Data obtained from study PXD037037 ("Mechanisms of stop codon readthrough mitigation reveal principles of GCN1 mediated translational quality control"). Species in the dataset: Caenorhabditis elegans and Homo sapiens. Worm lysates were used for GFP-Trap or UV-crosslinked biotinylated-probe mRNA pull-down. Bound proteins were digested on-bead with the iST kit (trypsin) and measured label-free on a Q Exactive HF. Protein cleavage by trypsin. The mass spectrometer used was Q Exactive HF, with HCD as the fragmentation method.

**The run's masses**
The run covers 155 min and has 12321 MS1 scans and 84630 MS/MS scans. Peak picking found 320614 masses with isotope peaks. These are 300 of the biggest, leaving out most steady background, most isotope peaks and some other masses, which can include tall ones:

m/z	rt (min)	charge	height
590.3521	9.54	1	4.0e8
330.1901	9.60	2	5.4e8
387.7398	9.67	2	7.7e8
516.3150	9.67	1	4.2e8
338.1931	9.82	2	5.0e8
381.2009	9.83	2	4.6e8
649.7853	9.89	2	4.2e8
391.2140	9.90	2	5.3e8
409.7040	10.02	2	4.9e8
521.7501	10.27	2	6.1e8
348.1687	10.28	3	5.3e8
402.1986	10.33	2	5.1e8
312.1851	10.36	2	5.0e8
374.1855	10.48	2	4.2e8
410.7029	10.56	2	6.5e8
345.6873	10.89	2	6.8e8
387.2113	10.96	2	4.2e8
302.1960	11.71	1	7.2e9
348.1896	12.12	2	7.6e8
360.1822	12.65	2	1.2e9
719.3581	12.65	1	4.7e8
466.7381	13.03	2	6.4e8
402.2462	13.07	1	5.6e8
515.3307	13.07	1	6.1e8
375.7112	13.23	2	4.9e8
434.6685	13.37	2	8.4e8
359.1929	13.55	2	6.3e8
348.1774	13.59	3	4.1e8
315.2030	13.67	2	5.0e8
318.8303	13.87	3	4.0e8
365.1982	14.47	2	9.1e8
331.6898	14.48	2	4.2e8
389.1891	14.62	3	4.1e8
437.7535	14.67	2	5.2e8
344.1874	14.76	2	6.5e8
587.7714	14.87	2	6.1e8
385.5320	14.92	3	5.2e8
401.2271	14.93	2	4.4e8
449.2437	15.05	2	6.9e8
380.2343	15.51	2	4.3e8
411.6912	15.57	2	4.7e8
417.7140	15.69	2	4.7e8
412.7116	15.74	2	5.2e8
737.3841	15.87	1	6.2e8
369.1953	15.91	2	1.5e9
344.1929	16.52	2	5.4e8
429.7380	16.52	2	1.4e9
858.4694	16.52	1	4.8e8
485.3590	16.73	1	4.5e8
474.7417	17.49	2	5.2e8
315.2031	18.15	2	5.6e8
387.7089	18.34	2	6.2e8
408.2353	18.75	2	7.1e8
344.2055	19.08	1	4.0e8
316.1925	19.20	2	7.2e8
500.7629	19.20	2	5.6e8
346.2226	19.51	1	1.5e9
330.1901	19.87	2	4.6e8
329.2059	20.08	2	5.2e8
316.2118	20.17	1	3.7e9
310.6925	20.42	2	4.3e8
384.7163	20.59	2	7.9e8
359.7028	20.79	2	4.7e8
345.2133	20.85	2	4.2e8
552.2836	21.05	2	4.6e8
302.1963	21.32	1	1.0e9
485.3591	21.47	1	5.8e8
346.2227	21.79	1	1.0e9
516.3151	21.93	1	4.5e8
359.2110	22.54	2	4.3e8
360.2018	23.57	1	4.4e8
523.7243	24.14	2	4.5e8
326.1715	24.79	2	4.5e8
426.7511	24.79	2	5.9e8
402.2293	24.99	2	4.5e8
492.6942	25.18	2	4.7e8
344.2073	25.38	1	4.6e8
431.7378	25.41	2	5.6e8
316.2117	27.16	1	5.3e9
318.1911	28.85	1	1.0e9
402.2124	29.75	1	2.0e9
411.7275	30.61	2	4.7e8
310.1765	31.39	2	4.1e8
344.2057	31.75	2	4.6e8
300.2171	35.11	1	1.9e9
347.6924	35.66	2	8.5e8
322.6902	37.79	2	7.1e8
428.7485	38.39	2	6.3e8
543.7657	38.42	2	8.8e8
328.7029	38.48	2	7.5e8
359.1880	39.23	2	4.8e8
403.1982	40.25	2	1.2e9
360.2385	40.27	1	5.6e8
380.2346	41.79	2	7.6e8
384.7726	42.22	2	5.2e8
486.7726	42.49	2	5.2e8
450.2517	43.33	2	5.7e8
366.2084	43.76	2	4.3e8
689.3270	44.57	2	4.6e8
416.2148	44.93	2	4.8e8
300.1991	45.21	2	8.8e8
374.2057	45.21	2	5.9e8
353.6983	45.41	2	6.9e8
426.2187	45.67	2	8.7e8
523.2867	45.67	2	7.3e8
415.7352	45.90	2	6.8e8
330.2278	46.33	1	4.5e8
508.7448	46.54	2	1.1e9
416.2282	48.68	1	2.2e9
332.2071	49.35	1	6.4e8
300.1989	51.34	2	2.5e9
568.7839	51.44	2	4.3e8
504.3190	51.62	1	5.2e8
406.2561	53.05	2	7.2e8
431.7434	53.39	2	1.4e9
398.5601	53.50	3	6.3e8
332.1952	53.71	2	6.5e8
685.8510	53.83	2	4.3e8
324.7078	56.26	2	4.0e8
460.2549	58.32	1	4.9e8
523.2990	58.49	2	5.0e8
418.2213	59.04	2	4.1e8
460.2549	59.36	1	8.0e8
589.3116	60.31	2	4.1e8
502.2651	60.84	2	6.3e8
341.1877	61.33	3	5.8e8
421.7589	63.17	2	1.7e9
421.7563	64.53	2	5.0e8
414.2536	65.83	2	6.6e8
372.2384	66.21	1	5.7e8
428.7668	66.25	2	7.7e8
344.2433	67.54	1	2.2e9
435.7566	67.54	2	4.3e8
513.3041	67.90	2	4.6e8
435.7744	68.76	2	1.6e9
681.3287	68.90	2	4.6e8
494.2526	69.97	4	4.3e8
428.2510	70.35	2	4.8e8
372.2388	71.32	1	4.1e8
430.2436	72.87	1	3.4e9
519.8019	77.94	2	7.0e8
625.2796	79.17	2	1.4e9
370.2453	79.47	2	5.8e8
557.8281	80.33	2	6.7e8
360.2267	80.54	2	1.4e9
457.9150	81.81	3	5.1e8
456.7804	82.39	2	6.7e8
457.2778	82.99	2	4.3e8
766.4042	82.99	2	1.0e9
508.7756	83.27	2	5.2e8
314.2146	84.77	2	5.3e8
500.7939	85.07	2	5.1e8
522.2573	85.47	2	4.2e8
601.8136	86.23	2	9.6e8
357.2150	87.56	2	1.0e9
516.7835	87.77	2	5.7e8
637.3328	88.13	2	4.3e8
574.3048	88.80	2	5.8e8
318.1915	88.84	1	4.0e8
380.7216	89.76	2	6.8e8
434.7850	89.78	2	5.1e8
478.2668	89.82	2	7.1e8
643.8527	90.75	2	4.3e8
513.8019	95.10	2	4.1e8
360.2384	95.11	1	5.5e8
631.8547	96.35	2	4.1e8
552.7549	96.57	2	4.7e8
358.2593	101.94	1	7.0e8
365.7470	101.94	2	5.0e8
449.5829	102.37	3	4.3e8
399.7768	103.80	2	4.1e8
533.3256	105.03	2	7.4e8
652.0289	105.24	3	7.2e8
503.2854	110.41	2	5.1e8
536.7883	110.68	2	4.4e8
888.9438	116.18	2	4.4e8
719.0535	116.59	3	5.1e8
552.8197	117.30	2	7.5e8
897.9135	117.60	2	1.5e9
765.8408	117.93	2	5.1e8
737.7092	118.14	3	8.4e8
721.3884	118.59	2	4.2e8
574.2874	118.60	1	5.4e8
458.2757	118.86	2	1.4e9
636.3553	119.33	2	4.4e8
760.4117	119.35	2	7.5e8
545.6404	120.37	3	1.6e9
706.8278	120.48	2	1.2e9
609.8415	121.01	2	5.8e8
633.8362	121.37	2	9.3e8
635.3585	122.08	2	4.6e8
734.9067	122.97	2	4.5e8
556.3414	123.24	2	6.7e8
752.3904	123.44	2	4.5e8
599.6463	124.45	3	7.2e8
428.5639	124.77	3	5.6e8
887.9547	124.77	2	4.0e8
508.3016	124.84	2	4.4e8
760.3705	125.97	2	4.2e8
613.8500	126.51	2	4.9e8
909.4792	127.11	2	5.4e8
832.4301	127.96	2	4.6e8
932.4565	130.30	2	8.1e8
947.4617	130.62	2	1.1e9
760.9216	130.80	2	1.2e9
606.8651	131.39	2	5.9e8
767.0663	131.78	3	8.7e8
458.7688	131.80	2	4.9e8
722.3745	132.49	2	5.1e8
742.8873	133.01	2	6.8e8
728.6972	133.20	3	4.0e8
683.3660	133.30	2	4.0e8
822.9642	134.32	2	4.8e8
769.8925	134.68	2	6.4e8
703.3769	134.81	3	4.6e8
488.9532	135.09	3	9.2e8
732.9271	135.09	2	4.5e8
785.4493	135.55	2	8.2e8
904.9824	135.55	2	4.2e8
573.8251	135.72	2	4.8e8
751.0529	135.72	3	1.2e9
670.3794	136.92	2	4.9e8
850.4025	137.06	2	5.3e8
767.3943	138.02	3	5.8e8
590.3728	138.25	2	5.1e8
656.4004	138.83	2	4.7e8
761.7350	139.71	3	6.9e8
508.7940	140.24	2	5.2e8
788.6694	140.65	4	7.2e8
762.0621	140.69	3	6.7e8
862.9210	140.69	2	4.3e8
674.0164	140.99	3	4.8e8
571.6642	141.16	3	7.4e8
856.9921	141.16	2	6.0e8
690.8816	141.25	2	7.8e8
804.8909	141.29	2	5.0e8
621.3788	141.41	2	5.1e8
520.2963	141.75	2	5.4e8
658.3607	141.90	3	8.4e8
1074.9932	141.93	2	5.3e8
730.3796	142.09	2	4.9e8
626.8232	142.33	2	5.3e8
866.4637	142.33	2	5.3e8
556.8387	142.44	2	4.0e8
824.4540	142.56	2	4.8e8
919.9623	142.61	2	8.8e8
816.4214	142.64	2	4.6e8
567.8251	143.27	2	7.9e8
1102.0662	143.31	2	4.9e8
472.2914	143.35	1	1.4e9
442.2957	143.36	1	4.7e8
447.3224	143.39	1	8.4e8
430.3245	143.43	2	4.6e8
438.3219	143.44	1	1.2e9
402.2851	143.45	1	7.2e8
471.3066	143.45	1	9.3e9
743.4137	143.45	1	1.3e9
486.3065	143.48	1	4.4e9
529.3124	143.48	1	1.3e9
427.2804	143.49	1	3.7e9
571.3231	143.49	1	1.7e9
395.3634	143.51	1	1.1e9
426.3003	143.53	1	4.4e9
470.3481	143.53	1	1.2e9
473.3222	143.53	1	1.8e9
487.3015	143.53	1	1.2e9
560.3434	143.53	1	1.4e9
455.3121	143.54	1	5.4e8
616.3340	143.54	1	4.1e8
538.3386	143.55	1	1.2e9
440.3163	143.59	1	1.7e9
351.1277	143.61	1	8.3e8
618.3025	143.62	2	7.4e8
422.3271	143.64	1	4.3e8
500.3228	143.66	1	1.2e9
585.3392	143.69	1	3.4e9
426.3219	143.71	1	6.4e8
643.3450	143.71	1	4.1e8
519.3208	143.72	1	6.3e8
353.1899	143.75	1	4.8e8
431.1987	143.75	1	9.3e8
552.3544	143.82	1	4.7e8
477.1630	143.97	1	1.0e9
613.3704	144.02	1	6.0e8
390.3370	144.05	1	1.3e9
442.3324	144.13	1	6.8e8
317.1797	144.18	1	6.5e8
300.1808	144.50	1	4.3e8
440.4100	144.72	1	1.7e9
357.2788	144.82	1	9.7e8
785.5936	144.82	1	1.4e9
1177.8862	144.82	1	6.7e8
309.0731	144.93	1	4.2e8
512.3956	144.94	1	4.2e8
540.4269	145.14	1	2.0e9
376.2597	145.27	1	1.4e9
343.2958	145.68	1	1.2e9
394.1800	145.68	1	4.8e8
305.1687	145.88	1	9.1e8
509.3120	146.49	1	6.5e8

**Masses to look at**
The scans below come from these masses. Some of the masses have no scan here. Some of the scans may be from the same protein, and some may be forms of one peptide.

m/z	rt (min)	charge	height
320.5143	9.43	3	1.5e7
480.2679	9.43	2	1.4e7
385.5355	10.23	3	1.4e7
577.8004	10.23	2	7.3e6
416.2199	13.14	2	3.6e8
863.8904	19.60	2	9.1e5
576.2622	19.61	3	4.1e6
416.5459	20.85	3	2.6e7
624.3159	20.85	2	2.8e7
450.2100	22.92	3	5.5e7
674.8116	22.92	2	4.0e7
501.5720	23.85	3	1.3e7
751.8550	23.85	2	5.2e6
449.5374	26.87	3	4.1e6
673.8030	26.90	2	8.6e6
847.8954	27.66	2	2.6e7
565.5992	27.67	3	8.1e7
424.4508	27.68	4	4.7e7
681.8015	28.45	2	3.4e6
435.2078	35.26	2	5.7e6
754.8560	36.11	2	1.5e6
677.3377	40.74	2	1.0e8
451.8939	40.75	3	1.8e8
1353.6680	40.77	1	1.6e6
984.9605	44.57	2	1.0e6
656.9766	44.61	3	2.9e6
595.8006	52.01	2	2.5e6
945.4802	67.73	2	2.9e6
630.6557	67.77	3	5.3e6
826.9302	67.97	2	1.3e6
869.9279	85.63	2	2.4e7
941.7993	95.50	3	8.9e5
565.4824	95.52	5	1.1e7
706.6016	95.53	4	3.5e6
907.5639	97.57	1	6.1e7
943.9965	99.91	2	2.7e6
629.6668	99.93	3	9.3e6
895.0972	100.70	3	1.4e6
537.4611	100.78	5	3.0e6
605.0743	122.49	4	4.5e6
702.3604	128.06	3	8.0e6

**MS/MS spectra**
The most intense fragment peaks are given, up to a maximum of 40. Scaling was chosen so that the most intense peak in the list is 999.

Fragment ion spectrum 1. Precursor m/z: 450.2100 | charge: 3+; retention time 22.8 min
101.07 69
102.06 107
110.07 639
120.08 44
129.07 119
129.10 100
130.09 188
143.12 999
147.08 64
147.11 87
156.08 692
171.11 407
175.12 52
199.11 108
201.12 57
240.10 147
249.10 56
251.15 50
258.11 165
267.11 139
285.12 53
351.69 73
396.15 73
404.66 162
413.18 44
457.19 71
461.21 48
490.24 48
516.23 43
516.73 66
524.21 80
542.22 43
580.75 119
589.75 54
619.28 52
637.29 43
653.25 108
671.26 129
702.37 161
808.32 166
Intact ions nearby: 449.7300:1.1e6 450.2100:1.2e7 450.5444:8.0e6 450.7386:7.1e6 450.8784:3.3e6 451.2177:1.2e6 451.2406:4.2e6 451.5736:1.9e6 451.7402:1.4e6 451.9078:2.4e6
Best hit: AVEQLHEEQEH - confident, 99%
Labelled peaks:
a2 143.12
y1 156.08
imm H 110.07
b2 171.11
y6 808.32
internal EQ 258.11
y6++ 404.66
internal EQ-H2O 240.10
y2-H2O 267.11
y5 671.26
y9-H2O++ 580.75
y5-H2O 653.25
imm E 102.06
y4-H2O 524.21
y3-NH3 396.15
imm Q 101.07
y8-NH3++ 516.73
y9++ 589.75
y2 285.12
internal LH 251.15
y7++ 461.21
y3 413.18
y4 542.22
y8-H2O++ 516.23

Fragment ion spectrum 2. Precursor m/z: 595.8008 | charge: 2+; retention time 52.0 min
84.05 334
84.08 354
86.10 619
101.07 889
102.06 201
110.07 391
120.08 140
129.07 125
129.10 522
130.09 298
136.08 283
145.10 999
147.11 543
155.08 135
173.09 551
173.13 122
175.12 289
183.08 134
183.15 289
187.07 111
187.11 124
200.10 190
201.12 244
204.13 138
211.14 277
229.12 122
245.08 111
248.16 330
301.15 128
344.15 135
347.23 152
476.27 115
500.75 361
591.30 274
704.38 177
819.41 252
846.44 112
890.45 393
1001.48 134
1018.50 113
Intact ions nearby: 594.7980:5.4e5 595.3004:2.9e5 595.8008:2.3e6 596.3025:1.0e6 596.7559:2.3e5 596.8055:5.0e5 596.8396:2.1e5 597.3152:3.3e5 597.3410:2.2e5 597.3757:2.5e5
Best hit: TAQADLDEVTK - confident, 99%
Labelled peaks:
a2 145.10
imm Q 101.07
imm L/I 86.10
b2 173.09
y1 147.11
y1-H2O 129.10
y8 890.45
y9-H2O++ 500.75
imm K-NH3 84.08
imm E-H2O 84.05
y2 248.16
y1-NH3 130.09
y5 591.30
y7 819.41
internal VT 201.12
imm E 102.06
internal AQ 200.10
y6 704.38
y3 347.23
b2-H2O 155.08
internal DLD 344.15
y9-NH3 1001.48
b3 301.15
internal VT-CO 173.13
internal DL 229.12
y4 476.27
y9 1018.50
internal DE 245.08
internal AD 187.07

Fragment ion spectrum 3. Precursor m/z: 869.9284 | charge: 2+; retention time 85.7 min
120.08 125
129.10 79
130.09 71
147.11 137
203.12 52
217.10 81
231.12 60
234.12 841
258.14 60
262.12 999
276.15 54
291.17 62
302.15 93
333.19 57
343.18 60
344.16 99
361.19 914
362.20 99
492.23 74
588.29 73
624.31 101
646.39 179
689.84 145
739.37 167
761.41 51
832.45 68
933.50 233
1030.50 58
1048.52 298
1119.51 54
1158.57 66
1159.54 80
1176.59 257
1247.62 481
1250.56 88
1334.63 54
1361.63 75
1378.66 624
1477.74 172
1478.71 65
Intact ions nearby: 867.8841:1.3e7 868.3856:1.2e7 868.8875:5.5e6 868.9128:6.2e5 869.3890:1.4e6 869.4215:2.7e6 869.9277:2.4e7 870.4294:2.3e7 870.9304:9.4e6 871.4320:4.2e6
Best hit: NFVMAQDTADRLTEK - confident, 99%
Labelled peaks:
b2 262.12
b3 361.19
a2 234.12
y12 1378.66
y11 1247.62
y9 1048.52
y10 1176.59
y8 933.50
y5 646.39
y13 1477.74
y13++ 739.37
y12++ 689.84
y1 147.11
imm F 120.08
y11++ 624.31
b3-NH3 344.16
y10-NH3 1159.54
y1-H2O 129.10
y12-NH3 1361.63
b4 492.23
y1-NH3 130.09
y7 832.45
y10-H2O 1158.57
b3-H2O 343.18
internal VM 231.12
y2-H2O 258.14
y9-H2O 1030.50
a3 333.19
y2 276.15
internal VM-CO 203.12
y6 761.41

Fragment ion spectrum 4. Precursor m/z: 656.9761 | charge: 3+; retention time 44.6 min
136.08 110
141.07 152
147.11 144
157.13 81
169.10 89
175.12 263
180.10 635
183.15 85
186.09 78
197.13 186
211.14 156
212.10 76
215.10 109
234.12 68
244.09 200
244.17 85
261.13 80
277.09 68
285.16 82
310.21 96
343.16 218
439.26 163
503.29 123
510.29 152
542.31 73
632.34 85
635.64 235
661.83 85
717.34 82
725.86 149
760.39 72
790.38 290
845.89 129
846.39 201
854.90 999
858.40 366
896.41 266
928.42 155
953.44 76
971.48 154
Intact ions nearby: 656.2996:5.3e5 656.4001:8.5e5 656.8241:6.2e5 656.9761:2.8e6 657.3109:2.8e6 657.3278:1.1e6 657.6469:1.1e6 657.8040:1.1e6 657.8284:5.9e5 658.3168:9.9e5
Best hit: LM[Oxidation]EEQNREYQESLQR - confident, 99%
Labelled peaks:
y13++ 854.90
y12++ 790.38
y14-CH4SO++ 896.41
y1 175.12
precursor-CH4SO+++ 635.64
y13-NH3++ 846.39
b2-CH4SO 197.13
y14++ 928.42
y11++ 725.86
y13-H2O++ 845.89
y4 503.29
imm Y 136.08
y5 632.34
y10++ 661.83
y11-NH3++ 717.34
b2 261.13
y6 760.39
internal M[Oxidation]E 277.09

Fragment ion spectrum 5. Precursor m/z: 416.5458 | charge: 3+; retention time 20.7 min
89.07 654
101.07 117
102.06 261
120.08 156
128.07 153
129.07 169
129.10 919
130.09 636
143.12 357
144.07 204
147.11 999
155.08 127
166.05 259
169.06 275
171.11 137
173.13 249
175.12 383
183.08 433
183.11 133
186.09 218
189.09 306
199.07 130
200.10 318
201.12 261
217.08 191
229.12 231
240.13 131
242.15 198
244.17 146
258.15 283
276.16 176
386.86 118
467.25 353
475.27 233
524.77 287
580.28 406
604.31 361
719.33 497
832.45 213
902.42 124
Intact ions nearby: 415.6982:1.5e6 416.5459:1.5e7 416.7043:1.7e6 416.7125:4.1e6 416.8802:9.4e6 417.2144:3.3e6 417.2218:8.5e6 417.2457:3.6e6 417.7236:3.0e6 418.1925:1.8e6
Relative to scan 3, this peptide measures about 491.23 Da lighter. Recurring here: that scan's y1, y2 and y7.
Best hit: AQDTADRLTEK - confident, 99%
Labelled peaks:
y1 147.11
y1-H2O 129.10
y1-NH3 130.09
b2-NH3 183.08
y10-NH3++ 580.28
y8++ 467.25
b2 200.10
y9++ 524.77
y2-H2O 258.15
imm E 102.06
y7 832.45
y2 276.16
imm Q 101.07

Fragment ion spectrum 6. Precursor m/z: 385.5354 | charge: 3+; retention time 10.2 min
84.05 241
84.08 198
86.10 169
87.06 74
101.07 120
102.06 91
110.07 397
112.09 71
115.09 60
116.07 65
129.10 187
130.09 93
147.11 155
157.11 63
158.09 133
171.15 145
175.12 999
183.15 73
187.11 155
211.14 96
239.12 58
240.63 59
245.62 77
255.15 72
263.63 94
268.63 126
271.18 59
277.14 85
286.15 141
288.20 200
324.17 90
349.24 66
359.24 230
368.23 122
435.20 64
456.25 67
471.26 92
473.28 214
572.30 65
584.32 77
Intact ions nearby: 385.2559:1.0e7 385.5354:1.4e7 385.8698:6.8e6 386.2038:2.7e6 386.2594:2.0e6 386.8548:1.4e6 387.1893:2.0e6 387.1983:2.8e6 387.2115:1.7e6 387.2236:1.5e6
Best hit: HK[Carboxymethyl]ETQNALR - leaning, 75%
Labelled peaks:
y1 175.12
imm H 110.07
imm E-H2O 84.05
y3 359.24
y4 473.28
y2 288.20
imm L/I 86.10
y1-NH3 158.09
b4-H2O++ 268.63
imm Q 101.07
imm E 102.06
b2 324.17
y5-NH3 584.32
imm N 87.06
imm R-NH3 112.09
y4-NH3 456.25
b3-H2O 435.20
y1-H2O 157.11
y2-NH3 271.18

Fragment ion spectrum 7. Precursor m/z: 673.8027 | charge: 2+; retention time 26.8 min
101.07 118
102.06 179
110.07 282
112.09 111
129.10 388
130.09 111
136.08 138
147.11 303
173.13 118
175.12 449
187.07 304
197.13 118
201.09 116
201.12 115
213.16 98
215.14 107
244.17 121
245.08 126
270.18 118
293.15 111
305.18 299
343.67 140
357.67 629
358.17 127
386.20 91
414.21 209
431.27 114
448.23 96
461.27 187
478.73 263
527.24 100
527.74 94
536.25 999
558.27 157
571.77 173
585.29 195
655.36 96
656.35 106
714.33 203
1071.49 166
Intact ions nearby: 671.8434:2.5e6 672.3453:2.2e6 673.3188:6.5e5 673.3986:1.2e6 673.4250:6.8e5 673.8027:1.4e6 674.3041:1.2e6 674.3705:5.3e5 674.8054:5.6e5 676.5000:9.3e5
Best hit: RYQHELEDAEG - confident, 99%
Labelled peaks:
b8++ 536.25
b5++ 357.67
y2-H2O 187.07
imm H 110.07
b7++ 478.73
b6++ 414.21
b5 714.33
b4 585.29
imm E 102.06
b9++ 571.77
b8 1071.49
imm Y 136.08
internal ED 245.08
imm Q 101.07
internal AE 201.09
imm R-NH3 112.09
b8-H2O++ 527.24
b3 448.23
b8-NH3++ 527.74

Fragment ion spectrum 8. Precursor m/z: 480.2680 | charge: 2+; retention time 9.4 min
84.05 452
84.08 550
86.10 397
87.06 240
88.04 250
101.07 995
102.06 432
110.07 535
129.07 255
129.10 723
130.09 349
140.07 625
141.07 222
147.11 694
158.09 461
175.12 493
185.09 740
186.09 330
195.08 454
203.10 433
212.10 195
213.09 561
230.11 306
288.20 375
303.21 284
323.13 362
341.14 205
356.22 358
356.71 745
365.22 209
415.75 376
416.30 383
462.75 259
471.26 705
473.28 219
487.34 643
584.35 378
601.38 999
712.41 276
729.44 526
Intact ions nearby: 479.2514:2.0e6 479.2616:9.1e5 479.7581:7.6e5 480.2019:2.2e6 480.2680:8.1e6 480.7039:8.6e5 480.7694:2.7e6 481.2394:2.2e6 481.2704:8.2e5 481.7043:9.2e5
Best hit: ETQNALRK - confident, 99%
Labelled peaks:
y5 601.38
imm Q 101.07
y6-NH3++ 356.71
y1-H2O 129.10
precursor-H2O++ 471.26
y1 147.11
y4 487.34
b2-H2O 213.09
imm K-NH3 84.08
y6 729.44
internal NA-CO 158.09
imm E-H2O 84.05
a2 203.10
a1 102.06
imm L/I 86.10
y3 416.30
y5-NH3 584.35
y7++ 415.75
y1-NH3 130.09
internal NA 186.09
internal TQ 230.11
y2 303.21
y6-NH3 712.41
imm N 87.06
y6++ 365.22
b3-H2O 341.14
internal TQ-H2O 212.10

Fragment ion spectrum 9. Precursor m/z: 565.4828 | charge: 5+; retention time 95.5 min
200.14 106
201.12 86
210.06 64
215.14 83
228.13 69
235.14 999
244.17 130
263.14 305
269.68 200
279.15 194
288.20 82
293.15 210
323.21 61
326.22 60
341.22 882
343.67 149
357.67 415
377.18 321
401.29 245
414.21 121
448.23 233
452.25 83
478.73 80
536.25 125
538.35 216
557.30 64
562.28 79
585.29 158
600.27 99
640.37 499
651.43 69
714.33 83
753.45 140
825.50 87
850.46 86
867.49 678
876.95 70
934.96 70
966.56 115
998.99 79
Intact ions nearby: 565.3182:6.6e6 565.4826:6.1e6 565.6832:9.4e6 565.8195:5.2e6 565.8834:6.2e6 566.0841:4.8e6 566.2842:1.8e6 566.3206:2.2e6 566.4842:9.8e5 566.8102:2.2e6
Relative to scan 7, the neutral mass is about 1476.79 Da heavier. Recurring here: that scan's b3, b4, b5, b5++, b6++, b7++ and b8++.
Best hit: RYQHELEDAEGRADQAESSLHLIR - confident, 99%
Labelled peaks:
b5++ 357.67
y3 401.29
b3 448.23
y4 538.35
b4++ 293.15
y4++ 269.68
b4 585.29
b8++ 536.25
b6++ 414.21
b15+++ 600.27
y7 825.50
b5 714.33
y2 288.20
b7++ 478.73
y18++ 998.99
y16++ 876.95
y5 651.43
a4 557.30
y5++ 326.22
Probably mixed in: YVNLGIEPPK (2+, m/z 565.32): y2 244.17, b2 263.14, y3 341.22, b3 377.18, y6 640.37, y7 753.45, y8 867.49, y9 966.56

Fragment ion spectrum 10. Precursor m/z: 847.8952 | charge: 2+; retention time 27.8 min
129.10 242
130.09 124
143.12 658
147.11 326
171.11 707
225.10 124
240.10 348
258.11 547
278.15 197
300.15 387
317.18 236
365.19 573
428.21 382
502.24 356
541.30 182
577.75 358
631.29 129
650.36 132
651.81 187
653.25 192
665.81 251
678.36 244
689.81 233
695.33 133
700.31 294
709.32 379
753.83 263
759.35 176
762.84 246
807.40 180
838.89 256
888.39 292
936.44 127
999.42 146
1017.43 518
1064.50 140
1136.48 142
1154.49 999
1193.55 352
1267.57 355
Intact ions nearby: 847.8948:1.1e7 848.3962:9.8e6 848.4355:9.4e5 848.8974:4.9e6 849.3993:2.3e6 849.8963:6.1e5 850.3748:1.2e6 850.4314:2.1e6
Relative to scan 1, this peptide measures about 346.17 Da heavier. Recurring here: that scan's b2. Moved by the same mass: that scan's y1 to 502.24 (y4 here), y2 to 631.29 (y5 here), y3 to 759.35 (y6 here), y4 to 888.39 (y7 here), y5 to 1017.43 (y8 here).
Best hit: AVEQLHEEQEHSMK - confident, 99%
Labelled peaks:
y9 1154.49
b2 171.11
a2 143.12
y3 365.19
internal EQ 258.11
y8 1017.43
b3 300.15
b4 428.21
b12++ 709.32
y9++ 577.75
y4 502.24
y10 1267.57
b10 1193.55
internal EQ-H2O 240.10
y1 147.11
b12-H2O++ 700.31
y7 888.39
y12-H2O++ 753.83
precursor-H2O++ 838.89
b11++ 665.81
y12++ 762.84
b6 678.36
y1-H2O 129.10
y11-NH3++ 689.81
y2 278.15
b5 541.30
b7 807.40
y6 759.35
y8-H2O 999.42
y9-H2O 1136.48
b9 1064.50
a6 650.36
y5 631.29
b8 936.44
y1-NH3 130.09
internal HS 225.10

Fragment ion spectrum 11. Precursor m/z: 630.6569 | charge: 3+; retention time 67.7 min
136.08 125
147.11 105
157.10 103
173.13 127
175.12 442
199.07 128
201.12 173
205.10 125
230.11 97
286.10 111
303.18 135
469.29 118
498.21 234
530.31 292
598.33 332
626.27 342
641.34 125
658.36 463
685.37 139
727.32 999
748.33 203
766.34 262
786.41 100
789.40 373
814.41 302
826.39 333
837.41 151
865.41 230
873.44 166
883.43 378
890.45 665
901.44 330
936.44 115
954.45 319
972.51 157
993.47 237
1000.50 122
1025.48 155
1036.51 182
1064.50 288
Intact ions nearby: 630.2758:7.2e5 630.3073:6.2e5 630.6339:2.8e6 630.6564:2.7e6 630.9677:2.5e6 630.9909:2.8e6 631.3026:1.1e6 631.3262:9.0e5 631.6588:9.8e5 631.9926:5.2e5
Best hit: RQLAESESVTMQNLQR - confident, 99%
Labelled peaks:
y7 890.45
y5 658.36
y1 175.12
b8-H2O 883.43
y6 789.40
b5 598.33
b8 901.44
b7 814.41
y4 530.31
internal VT 201.12
a9 972.51
b6 685.37
y2 303.18
internal VT-CO 173.13
y5-NH3 641.34
b9 1000.50
b4 469.29
a7 786.41
Probably mixed in: EYRDTTVAGAVTQC[Carbamidomethyl]YR (3+, m/z 630.63): y3 498.21, y4 626.27, y5 727.32, b6 766.34, y6 826.39, b7 865.41, b8 936.44, y8 954.45, b9 993.47, y9 1025.48, b10 1064.50

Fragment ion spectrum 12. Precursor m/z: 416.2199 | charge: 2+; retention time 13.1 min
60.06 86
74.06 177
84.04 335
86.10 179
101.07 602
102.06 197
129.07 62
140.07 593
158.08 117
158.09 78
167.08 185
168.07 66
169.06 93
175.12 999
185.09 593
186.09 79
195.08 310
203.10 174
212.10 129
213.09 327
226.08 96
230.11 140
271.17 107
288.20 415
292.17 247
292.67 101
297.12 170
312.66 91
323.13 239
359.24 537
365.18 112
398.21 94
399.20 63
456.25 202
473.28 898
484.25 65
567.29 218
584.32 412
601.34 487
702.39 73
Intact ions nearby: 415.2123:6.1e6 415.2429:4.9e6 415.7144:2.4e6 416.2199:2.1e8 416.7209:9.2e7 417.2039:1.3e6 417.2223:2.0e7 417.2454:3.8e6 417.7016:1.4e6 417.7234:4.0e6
Relative to scan 8, this peptide measures about 128.10 Da lighter. Shifted by that mass: that scan's y2 to 175.12 (y1 here), y3 to 288.20 (y2 here), y4 to 359.24 (y3 here), y5 to 473.28 (y4 here), y6 to 601.34 (y5 here).
Best hit: ETQNALR - confident, 99%
Labelled peaks:
y1 175.12
y4 473.28
imm Q 101.07
y3 359.24
y5 601.34
y2 288.20
y5-NH3 584.32
imm E-H2O 84.04
b2-H2O 213.09
y4-NH3 456.25
a1 102.06
imm L/I 86.10
imm T 74.06
a2 203.10
internal TQ 230.11
internal TQ-H2O 212.10
y2-NH3 271.17
internal NA 186.09
y1-NH3 158.09
y6 702.39

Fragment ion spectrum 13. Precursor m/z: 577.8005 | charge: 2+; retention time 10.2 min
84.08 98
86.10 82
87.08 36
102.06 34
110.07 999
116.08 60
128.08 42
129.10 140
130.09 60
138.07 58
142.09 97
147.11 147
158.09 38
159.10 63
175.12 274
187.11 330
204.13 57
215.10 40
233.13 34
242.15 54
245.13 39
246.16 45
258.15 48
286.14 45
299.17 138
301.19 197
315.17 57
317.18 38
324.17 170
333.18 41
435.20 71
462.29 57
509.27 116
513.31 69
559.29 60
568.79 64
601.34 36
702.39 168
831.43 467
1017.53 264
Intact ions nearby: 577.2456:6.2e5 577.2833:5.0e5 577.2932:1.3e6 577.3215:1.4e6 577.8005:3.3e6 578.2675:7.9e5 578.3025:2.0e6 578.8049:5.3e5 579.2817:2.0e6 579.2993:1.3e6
Against scan 12, the neutral mass is about 323.16 Da heavier. Shared peaks include that scan's y1, y5 and y6.
Best hit: HK[Carboxymethyl]ETQNALR - leaning, 75%
Labelled peaks:
imm H 110.07
y7 831.43
y1 175.12
y8 1017.53
b2 324.17
y6 702.39
internal NAL 299.17
y8++ 509.27
imm L/I 86.10
b3-H2O 435.20
precursor-H2O++ 568.79
y1-NH3 158.09
y5 601.34
imm E 102.06

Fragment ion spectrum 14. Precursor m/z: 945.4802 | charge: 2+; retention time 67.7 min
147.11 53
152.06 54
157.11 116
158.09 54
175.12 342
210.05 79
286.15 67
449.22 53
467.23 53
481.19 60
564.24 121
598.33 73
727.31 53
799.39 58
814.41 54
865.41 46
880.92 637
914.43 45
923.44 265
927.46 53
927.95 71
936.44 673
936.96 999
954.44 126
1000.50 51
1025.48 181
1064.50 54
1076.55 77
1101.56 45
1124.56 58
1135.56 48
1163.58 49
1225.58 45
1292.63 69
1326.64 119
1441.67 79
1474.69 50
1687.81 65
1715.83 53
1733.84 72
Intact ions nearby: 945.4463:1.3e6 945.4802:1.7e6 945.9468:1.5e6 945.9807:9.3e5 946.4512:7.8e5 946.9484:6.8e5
The same neutral mass as scan 11, in a different charge state and at about the same time. The peaks in common include that scan's b5, b7, b9 and y1.
Best hit: RQLAESESVTMQNLQR - fairly confident, 90%
Labelled peaks:
precursor-NH3++ 936.96
y1 175.12
y1-H2O 157.11
y9 1076.55
b5 598.33
y15 1733.84
y11 1292.63
y2-NH3 286.15
y1-NH3 158.09
b7 814.41
b15 1715.83
b9 1000.50
b13 1474.69
b10 1101.56
Probably mixed in: EYRDTTVAGAVTQC[Carbamidomethyl]YR (2+, m/z 945.45): b3 449.22, b4 564.24, y5 727.31, b8 936.44, y8 954.44, y9 1025.48, b10 1064.50, y12 1326.64, y13 1441.67

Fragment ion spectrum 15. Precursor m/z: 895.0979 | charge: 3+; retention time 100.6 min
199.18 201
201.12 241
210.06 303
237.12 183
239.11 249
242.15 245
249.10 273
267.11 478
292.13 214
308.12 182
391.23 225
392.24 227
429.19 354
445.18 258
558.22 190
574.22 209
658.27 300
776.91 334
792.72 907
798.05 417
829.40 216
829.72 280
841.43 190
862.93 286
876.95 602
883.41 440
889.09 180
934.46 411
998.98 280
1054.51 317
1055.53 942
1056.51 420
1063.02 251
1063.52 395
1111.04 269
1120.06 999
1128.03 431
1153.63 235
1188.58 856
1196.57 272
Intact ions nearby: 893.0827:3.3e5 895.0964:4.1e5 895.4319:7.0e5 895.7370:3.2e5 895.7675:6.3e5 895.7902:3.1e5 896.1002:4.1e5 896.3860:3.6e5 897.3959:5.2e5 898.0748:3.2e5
Best hit: YQH[Oxidation]ELEDAEGRADQAESSLHLIR - tentative, 40%
Labelled peaks:
y20++ 1120.06
y19++ 1055.53
y16++ 876.95
y21+++ 798.05
y17++ 934.46
y14++ 776.91
y18++ 998.98
y21++ 1196.57
y20-H2O++ 1111.04
b3 445.18
y10 1153.63
b2 292.13
b4 574.22
y15++ 841.43
precursor-H2O+++ 889.09

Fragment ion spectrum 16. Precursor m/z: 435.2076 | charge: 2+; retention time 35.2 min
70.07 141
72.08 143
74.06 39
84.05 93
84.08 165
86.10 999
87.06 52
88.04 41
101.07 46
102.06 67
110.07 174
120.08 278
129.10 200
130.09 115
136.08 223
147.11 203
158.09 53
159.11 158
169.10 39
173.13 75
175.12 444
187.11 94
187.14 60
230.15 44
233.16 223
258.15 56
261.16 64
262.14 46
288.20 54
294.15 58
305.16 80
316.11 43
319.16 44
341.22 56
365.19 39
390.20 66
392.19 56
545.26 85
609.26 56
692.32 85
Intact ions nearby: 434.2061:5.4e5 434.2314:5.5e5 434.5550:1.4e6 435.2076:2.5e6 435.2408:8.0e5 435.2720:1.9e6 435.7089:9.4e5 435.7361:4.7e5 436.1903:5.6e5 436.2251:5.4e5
Best hit: IFDEAM[Oxidation]K - tentative, 60%
Labelled peaks:
imm L/I 86.10
imm F 120.08
a2 233.16
y1 147.11
y1-H2O 129.10
imm K-NH3 84.08
y1-NH3 130.09
imm E-H2O 84.05
y6-CH4SO 692.32
y5-CH4SO 545.26
imm E 102.06
b2 261.16
y2 294.15
y5 609.26
y2-CH4SO 230.15
internal DEA 316.11
imm D 88.04
y3 365.19

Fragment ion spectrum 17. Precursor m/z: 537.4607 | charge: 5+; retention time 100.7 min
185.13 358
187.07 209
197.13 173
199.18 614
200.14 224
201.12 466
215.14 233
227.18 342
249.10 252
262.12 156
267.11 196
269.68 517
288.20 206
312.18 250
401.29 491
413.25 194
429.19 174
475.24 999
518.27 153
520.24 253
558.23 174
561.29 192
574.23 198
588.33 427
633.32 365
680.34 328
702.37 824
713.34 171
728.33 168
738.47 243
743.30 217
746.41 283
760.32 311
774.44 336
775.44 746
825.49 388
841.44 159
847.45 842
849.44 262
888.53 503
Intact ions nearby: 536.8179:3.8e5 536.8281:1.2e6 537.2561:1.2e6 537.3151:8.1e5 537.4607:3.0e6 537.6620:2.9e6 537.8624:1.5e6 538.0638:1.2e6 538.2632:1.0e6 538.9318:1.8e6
Best hit: not identified

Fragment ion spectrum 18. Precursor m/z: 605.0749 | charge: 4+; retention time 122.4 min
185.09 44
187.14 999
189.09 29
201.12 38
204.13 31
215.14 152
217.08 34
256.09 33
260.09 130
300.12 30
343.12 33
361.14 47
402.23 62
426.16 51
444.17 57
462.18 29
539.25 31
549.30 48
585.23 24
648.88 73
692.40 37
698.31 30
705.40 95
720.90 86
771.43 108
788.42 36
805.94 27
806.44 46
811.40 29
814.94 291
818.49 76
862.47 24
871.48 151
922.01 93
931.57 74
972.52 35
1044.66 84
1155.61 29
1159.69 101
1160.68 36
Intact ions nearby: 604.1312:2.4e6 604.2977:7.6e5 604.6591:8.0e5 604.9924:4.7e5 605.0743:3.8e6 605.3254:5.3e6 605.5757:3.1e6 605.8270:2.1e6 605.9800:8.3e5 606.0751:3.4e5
Best hit: TISGDTTLSTGSHDLLIRFPTGK - confident, 99%
Labelled peaks:
a2 187.14
y15++ 814.94
b2 215.14
y16++ 871.48
internal SGD 260.09
y14++ 771.43
y10 1159.69
y6 705.40
y17++ 922.01
y13++ 720.90
y9 1044.66
y7 818.49
y8 931.57
y11++ 648.88
y4 402.23
y5 549.30
internal SGDT 361.14
y15-NH3++ 806.44
internal IS 201.12
y12++ 692.40
y18++ 972.52
internal DT 217.08
y2 204.13
internal ST 189.09
y15-H2O++ 805.94
y16-H2O++ 862.47

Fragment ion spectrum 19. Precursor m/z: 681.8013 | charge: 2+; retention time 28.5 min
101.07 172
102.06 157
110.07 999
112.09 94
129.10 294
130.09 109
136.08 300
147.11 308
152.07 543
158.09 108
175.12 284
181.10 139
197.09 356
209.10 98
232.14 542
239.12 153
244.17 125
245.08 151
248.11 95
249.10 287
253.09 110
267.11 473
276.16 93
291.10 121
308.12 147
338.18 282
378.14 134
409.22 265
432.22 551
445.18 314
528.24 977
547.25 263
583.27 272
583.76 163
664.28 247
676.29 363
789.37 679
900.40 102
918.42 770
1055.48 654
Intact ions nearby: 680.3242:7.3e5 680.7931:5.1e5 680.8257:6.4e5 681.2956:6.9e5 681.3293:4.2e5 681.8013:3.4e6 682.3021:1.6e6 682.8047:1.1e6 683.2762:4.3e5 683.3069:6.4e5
Best hit: no reliable match

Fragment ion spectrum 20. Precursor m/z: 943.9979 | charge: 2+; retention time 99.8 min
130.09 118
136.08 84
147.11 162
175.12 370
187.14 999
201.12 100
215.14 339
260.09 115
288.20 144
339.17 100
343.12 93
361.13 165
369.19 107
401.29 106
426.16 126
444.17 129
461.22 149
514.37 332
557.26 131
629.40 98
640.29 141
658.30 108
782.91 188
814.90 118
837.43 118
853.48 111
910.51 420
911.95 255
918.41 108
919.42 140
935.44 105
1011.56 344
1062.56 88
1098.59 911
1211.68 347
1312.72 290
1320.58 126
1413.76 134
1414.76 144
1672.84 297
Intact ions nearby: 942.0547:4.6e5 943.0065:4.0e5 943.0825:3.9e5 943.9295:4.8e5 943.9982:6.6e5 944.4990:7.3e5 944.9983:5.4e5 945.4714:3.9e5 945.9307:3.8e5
Relative to scan 18, this peptide measures about 530.29 Da lighter. Shared peaks include scan 18's b2. Moved by the same mass: scan 18's y6 to 175.12 (y1 here), y7 to 288.20 (y2 here), y8 to 401.29 (y3 here), y9 to 514.37 (y4 here), y10 to 629.40 (y5 here).
Best hit: TISGDTTLSTGSHDLLIR - confident, 99%
Labelled peaks:
a2 187.14
y10 1098.59
y8 910.51
y1 175.12
y11 1211.68
y9 1011.56
b2 215.14
y4 514.37
y16 1672.84
y12 1312.72
internal SGDT 361.13
y2 288.20
b6-H2O 557.26
internal SGD 260.09
y7 853.48
b7-H2O 658.30
y3 401.29
internal IS 201.12
y5 629.40

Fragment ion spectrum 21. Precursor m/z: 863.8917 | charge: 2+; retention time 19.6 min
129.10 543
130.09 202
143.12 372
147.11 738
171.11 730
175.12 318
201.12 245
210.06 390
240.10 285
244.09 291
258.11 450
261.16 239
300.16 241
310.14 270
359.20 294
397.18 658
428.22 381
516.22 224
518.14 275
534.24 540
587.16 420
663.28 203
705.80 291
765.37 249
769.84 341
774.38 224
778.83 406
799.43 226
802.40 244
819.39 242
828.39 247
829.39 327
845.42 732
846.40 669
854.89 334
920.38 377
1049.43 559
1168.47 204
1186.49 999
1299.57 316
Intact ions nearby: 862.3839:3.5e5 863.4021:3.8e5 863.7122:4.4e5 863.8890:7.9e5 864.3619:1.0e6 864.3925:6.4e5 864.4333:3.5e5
Against scan 10, the neutral mass is about 31.99 Da heavier. Shared peaks include scan 10's b2, b3, b4 and y1. Moved by the same mass: that scan's y2 to 310.14, y3 to 397.18, y4 to 534.24, y5 to 663.28, y7 to 920.38.
Best hit: AVEQLHEEQEHSM[Dioxidation]K - fairly confident, 90%
Labelled peaks:
y9 1186.49
y1 147.11
b2 171.11
y3 397.18
y8 1049.43
y1-H2O 129.10
y4 534.24
internal EQ 258.11
y12++ 778.83
b4 428.22
y7 920.38
a2 143.12
y12-H2O++ 769.84
precursor-H2O++ 854.89
y10 1299.57
y11-NH3++ 705.80
internal EQ-H2O 240.10
y2 310.14
y13++ 828.39
b3 300.16
y4-H2O 516.22
y9-H2O 1168.47
y5 663.28
y1-NH3 130.09

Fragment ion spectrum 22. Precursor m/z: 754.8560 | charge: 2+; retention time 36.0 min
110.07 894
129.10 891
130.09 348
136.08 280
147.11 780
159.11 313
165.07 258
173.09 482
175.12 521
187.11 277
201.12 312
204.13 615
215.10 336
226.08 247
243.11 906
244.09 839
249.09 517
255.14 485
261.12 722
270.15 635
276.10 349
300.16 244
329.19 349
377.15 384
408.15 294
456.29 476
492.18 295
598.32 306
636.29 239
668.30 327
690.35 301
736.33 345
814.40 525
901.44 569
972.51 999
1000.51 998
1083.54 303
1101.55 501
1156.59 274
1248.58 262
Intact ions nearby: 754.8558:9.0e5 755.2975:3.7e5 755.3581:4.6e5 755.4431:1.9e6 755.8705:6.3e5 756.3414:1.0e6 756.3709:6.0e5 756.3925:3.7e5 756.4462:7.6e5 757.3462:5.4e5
Against scan 14, this peptide measures about 381.25 Da lighter. Recurring here: scan 14's b5, b7, b9 and b10.
Best hit: RQLAESESVTM[Oxidation]QN - confident, 99%
Labelled peaks:
a9 972.51
b9 1000.51
y2-H2O 243.11
y2-NH3 244.09
y2 261.12
b8 901.44
b7 814.40
b10 1101.55
internal TM[Oxidation]Q 377.15
b5 598.32
b10-H2O 1083.54
y4-NH3 492.18
y3 408.15
b11 1248.58

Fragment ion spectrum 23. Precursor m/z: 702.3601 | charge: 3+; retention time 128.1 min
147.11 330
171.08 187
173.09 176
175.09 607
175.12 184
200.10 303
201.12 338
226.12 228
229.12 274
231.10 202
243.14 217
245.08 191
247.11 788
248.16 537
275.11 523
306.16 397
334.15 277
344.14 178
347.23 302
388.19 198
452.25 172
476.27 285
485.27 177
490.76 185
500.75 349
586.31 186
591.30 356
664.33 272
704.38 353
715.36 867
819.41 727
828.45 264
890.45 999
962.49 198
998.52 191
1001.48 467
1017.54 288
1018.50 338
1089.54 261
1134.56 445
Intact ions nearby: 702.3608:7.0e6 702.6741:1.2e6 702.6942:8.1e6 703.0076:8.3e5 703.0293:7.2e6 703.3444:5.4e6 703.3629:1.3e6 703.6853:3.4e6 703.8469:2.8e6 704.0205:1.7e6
Relative to scan 2, this peptide measures about 914.47 Da heavier. Shared peaks include scan 2's y2, y3, y4, y5, y6, y7, y8 and y9.
Best hit: NKLETELSTAQADLDEVTK - confident, 99%
Labelled peaks:
y8 890.45
b6 715.36
y7 819.41
y2 248.16
y9-NH3 1001.48
y5 591.30
y6 704.38
y9-H2O++ 500.75
internal LS 201.12
y9 1018.50
y1 147.11
internal AQ 200.10
y3 347.23
y4 476.27
internal DL 229.12
b7 828.45
y10 1089.54
b2-NH3 226.12
b2 243.14
internal ET 231.10
internal DE 245.08
b9-H2O 998.52
b5 586.31
internal DLD 344.14
b4 485.27
internal TA 173.09

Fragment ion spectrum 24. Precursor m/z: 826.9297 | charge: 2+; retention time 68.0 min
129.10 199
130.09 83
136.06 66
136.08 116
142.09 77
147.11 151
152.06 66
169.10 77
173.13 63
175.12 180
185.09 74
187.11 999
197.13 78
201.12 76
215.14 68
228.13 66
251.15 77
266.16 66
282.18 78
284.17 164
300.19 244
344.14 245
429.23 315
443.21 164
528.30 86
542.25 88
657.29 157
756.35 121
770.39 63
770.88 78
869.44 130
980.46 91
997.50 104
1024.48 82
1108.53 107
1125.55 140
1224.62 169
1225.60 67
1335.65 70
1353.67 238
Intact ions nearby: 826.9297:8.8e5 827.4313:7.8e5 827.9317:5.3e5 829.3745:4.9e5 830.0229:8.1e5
Best hit: IK[Carboxymethyl]EVQQLVDEEHK - leaning, 75%
Labelled peaks:
b3 429.23
internal VDE 344.14
b2 300.19
y11 1353.67
y1-H2O 129.10
y10 1224.62
y2 284.17
y5 657.29
y1 147.11
y9 1125.55
y7 869.44
y6 756.35
y9-NH3 1108.53
y8 997.50
y8-NH3 980.46
y4 542.25
b4 528.30
y1-NH3 130.09
b2-H2O 282.18
y11-H2O 1335.65
internal VQ 228.13
y2-H2O 266.16
y12++ 770.39

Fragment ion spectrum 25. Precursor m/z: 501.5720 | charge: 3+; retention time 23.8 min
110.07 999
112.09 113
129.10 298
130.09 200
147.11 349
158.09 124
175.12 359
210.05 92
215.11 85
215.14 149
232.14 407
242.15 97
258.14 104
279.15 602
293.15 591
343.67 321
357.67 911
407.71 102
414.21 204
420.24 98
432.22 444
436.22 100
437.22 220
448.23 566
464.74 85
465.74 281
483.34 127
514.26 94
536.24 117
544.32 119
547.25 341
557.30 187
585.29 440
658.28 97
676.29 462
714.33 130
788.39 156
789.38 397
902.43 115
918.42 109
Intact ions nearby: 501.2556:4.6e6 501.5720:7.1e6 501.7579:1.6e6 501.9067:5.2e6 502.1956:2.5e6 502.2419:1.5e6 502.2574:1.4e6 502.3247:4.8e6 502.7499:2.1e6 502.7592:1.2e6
Relative to scan 7, this peptide measures about 156.10 Da heavier. The peaks in common include scan 7's b3, b4, b5, b5++, b6++ and b8++.
Best hit: RYQHELEDAEGR - confident, 99%
Labelled peaks:
imm H 110.07
b5++ 357.67
b4++ 293.15
b3 448.23
y6 676.29
y4 432.22
b4 585.29
y2 232.14
y7 789.38
y1 175.12
y5 547.25
b6++ 414.21
a4 557.30
b5 714.33
y1-NH3 158.09
b8++ 536.24
imm R-NH3 112.09
y8 918.42
a3 420.24
y6-H2O 658.28
y2-NH3 215.11

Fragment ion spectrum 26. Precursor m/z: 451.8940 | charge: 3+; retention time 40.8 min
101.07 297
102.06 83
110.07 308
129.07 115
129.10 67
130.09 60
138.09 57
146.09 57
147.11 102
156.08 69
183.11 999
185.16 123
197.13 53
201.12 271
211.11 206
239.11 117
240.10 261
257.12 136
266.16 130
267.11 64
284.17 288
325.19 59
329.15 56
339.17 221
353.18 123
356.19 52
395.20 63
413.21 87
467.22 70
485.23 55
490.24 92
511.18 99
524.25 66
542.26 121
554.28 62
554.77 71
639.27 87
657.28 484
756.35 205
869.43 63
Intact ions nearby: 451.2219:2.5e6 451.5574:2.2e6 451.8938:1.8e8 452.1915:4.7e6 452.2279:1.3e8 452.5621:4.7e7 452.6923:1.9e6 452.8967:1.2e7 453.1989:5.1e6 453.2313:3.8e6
Best hit: EVQQLVDEEHK - confident, 99%
Labelled peaks:
y5 657.28
imm H 110.07
imm Q 101.07
y2 284.17
a2 201.12
b3-H2O 339.17
b2-H2O 211.11
y6 756.35
internal QQ 257.12
y2-H2O 266.16
y4 542.26
internal EH-CO 239.11
y1 147.11
internal DEEH 511.18
y8-H2O++ 490.24
y5-H2O 639.27
y3 413.21
a1 102.06
y9-NH3++ 554.77
b4-H2O 467.22
y1-H2O 129.10
y4-H2O 524.25
internal EH 267.11
y3-H2O 395.20
y7 869.43
y9-H2O++ 554.28
y1-NH3 130.09
y5++ 329.15
b4 485.23
internal VQQ 356.19

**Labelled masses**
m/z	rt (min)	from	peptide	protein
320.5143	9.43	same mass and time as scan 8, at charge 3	ETQNALRK	unc-15
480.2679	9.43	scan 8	ETQNALRK	unc-15
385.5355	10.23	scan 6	HK[Carboxymethyl]ETQNALR (uncertain)	unc-15, if the peptide is right
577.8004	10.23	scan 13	HK[Carboxymethyl]ETQNALR (uncertain)	unc-15, if the peptide is right
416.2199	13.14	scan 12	ETQNALR	unc-15
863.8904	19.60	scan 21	AVEQLHEEQEHSM[Dioxidation]K	unc-15
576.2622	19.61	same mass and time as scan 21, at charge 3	AVEQLHEEQEHSM[Dioxidation]K	unc-15
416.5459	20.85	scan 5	AQDTADRLTEK	unc-15
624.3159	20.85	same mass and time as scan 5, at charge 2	AQDTADRLTEK	unc-15
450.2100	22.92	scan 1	AVEQLHEEQEH	unc-15
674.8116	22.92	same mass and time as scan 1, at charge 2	AVEQLHEEQEH	unc-15
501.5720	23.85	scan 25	RYQHELEDAEGR	unc-15
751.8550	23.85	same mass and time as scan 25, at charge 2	RYQHELEDAEGR	unc-15
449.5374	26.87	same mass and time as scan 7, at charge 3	RYQHELEDAEG	unc-15
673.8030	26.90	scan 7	RYQHELEDAEG	unc-15
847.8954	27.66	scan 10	AVEQLHEEQEHSMK	unc-15
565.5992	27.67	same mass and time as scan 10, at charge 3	AVEQLHEEQEHSMK	unc-15
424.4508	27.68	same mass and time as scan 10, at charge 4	AVEQLHEEQEHSMK	unc-15
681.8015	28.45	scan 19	not assigned	-
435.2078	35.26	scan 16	IFDEAM[Oxidation]K (uncertain)	UBX domain-containing protein (O45628), if the peptide is right
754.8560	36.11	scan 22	RQLAESESVTM[Oxidation]QN	unc-15
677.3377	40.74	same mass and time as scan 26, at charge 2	EVQQLVDEEHK	unc-15
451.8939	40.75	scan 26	EVQQLVDEEHK	unc-15
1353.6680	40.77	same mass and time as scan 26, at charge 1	EVQQLVDEEHK	unc-15
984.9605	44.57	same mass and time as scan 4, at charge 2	LM[Oxidation]EEQNREYQESLQR	UBX domain-containing protein (O45628)
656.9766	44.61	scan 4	LM[Oxidation]EEQNREYQESLQR	UBX domain-containing protein (O45628)
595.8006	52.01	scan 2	TAQADLDEVTK	unc-15
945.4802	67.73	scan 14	RQLAESESVTMQNLQR	unc-15
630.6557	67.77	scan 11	RQLAESESVTMQNLQR	unc-15
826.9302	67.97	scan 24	IK[Carboxymethyl]EVQQLVDEEHK (uncertain)	unc-15, if the peptide is right
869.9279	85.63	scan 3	NFVMAQDTADRLTEK	unc-15
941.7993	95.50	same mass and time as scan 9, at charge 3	RYQHELEDAEGRADQAESSLHLIR	unc-15
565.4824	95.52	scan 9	RYQHELEDAEGRADQAESSLHLIR	unc-15
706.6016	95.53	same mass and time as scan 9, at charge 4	RYQHELEDAEGRADQAESSLHLIR	unc-15
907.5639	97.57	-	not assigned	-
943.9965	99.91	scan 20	TISGDTTLSTGSHDLLIR	UBX domain-containing protein (O45628)
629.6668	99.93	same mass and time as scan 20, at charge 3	TISGDTTLSTGSHDLLIR	UBX domain-containing protein (O45628)
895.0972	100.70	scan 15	YQH[Oxidation]ELEDAEGRADQAESSLHLIR (only a guess)	unc-15, if the peptide is right
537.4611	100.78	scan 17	not assigned	-
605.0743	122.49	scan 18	TISGDTTLSTGSHDLLIRFPTGK	UBX domain-containing protein (O45628)
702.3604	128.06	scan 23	NKLETELSTAQADLDEVTK	unc-15

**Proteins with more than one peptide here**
- Scans 1, 2, 3, 5, 7, 8, 9, 10, 11, 12, 14, 21, 22, 23, 25 and 26: 14 peptides of Paramyosin (unc-15, P10567). These scans cover residues 656-674, 693-706, 763-770, 777-802, 808-823 and 826-849 of its 872 residues. Scans 6, 13, 15 and 24 may belong here too.
- Scans 4, 18 and 20: 3 peptides of UBX domain-containing protein (CELE_H40L08.1, O45628). These scans cover residues 282-296 and 338-360 of its 444 residues. Scan 16 may belong here too.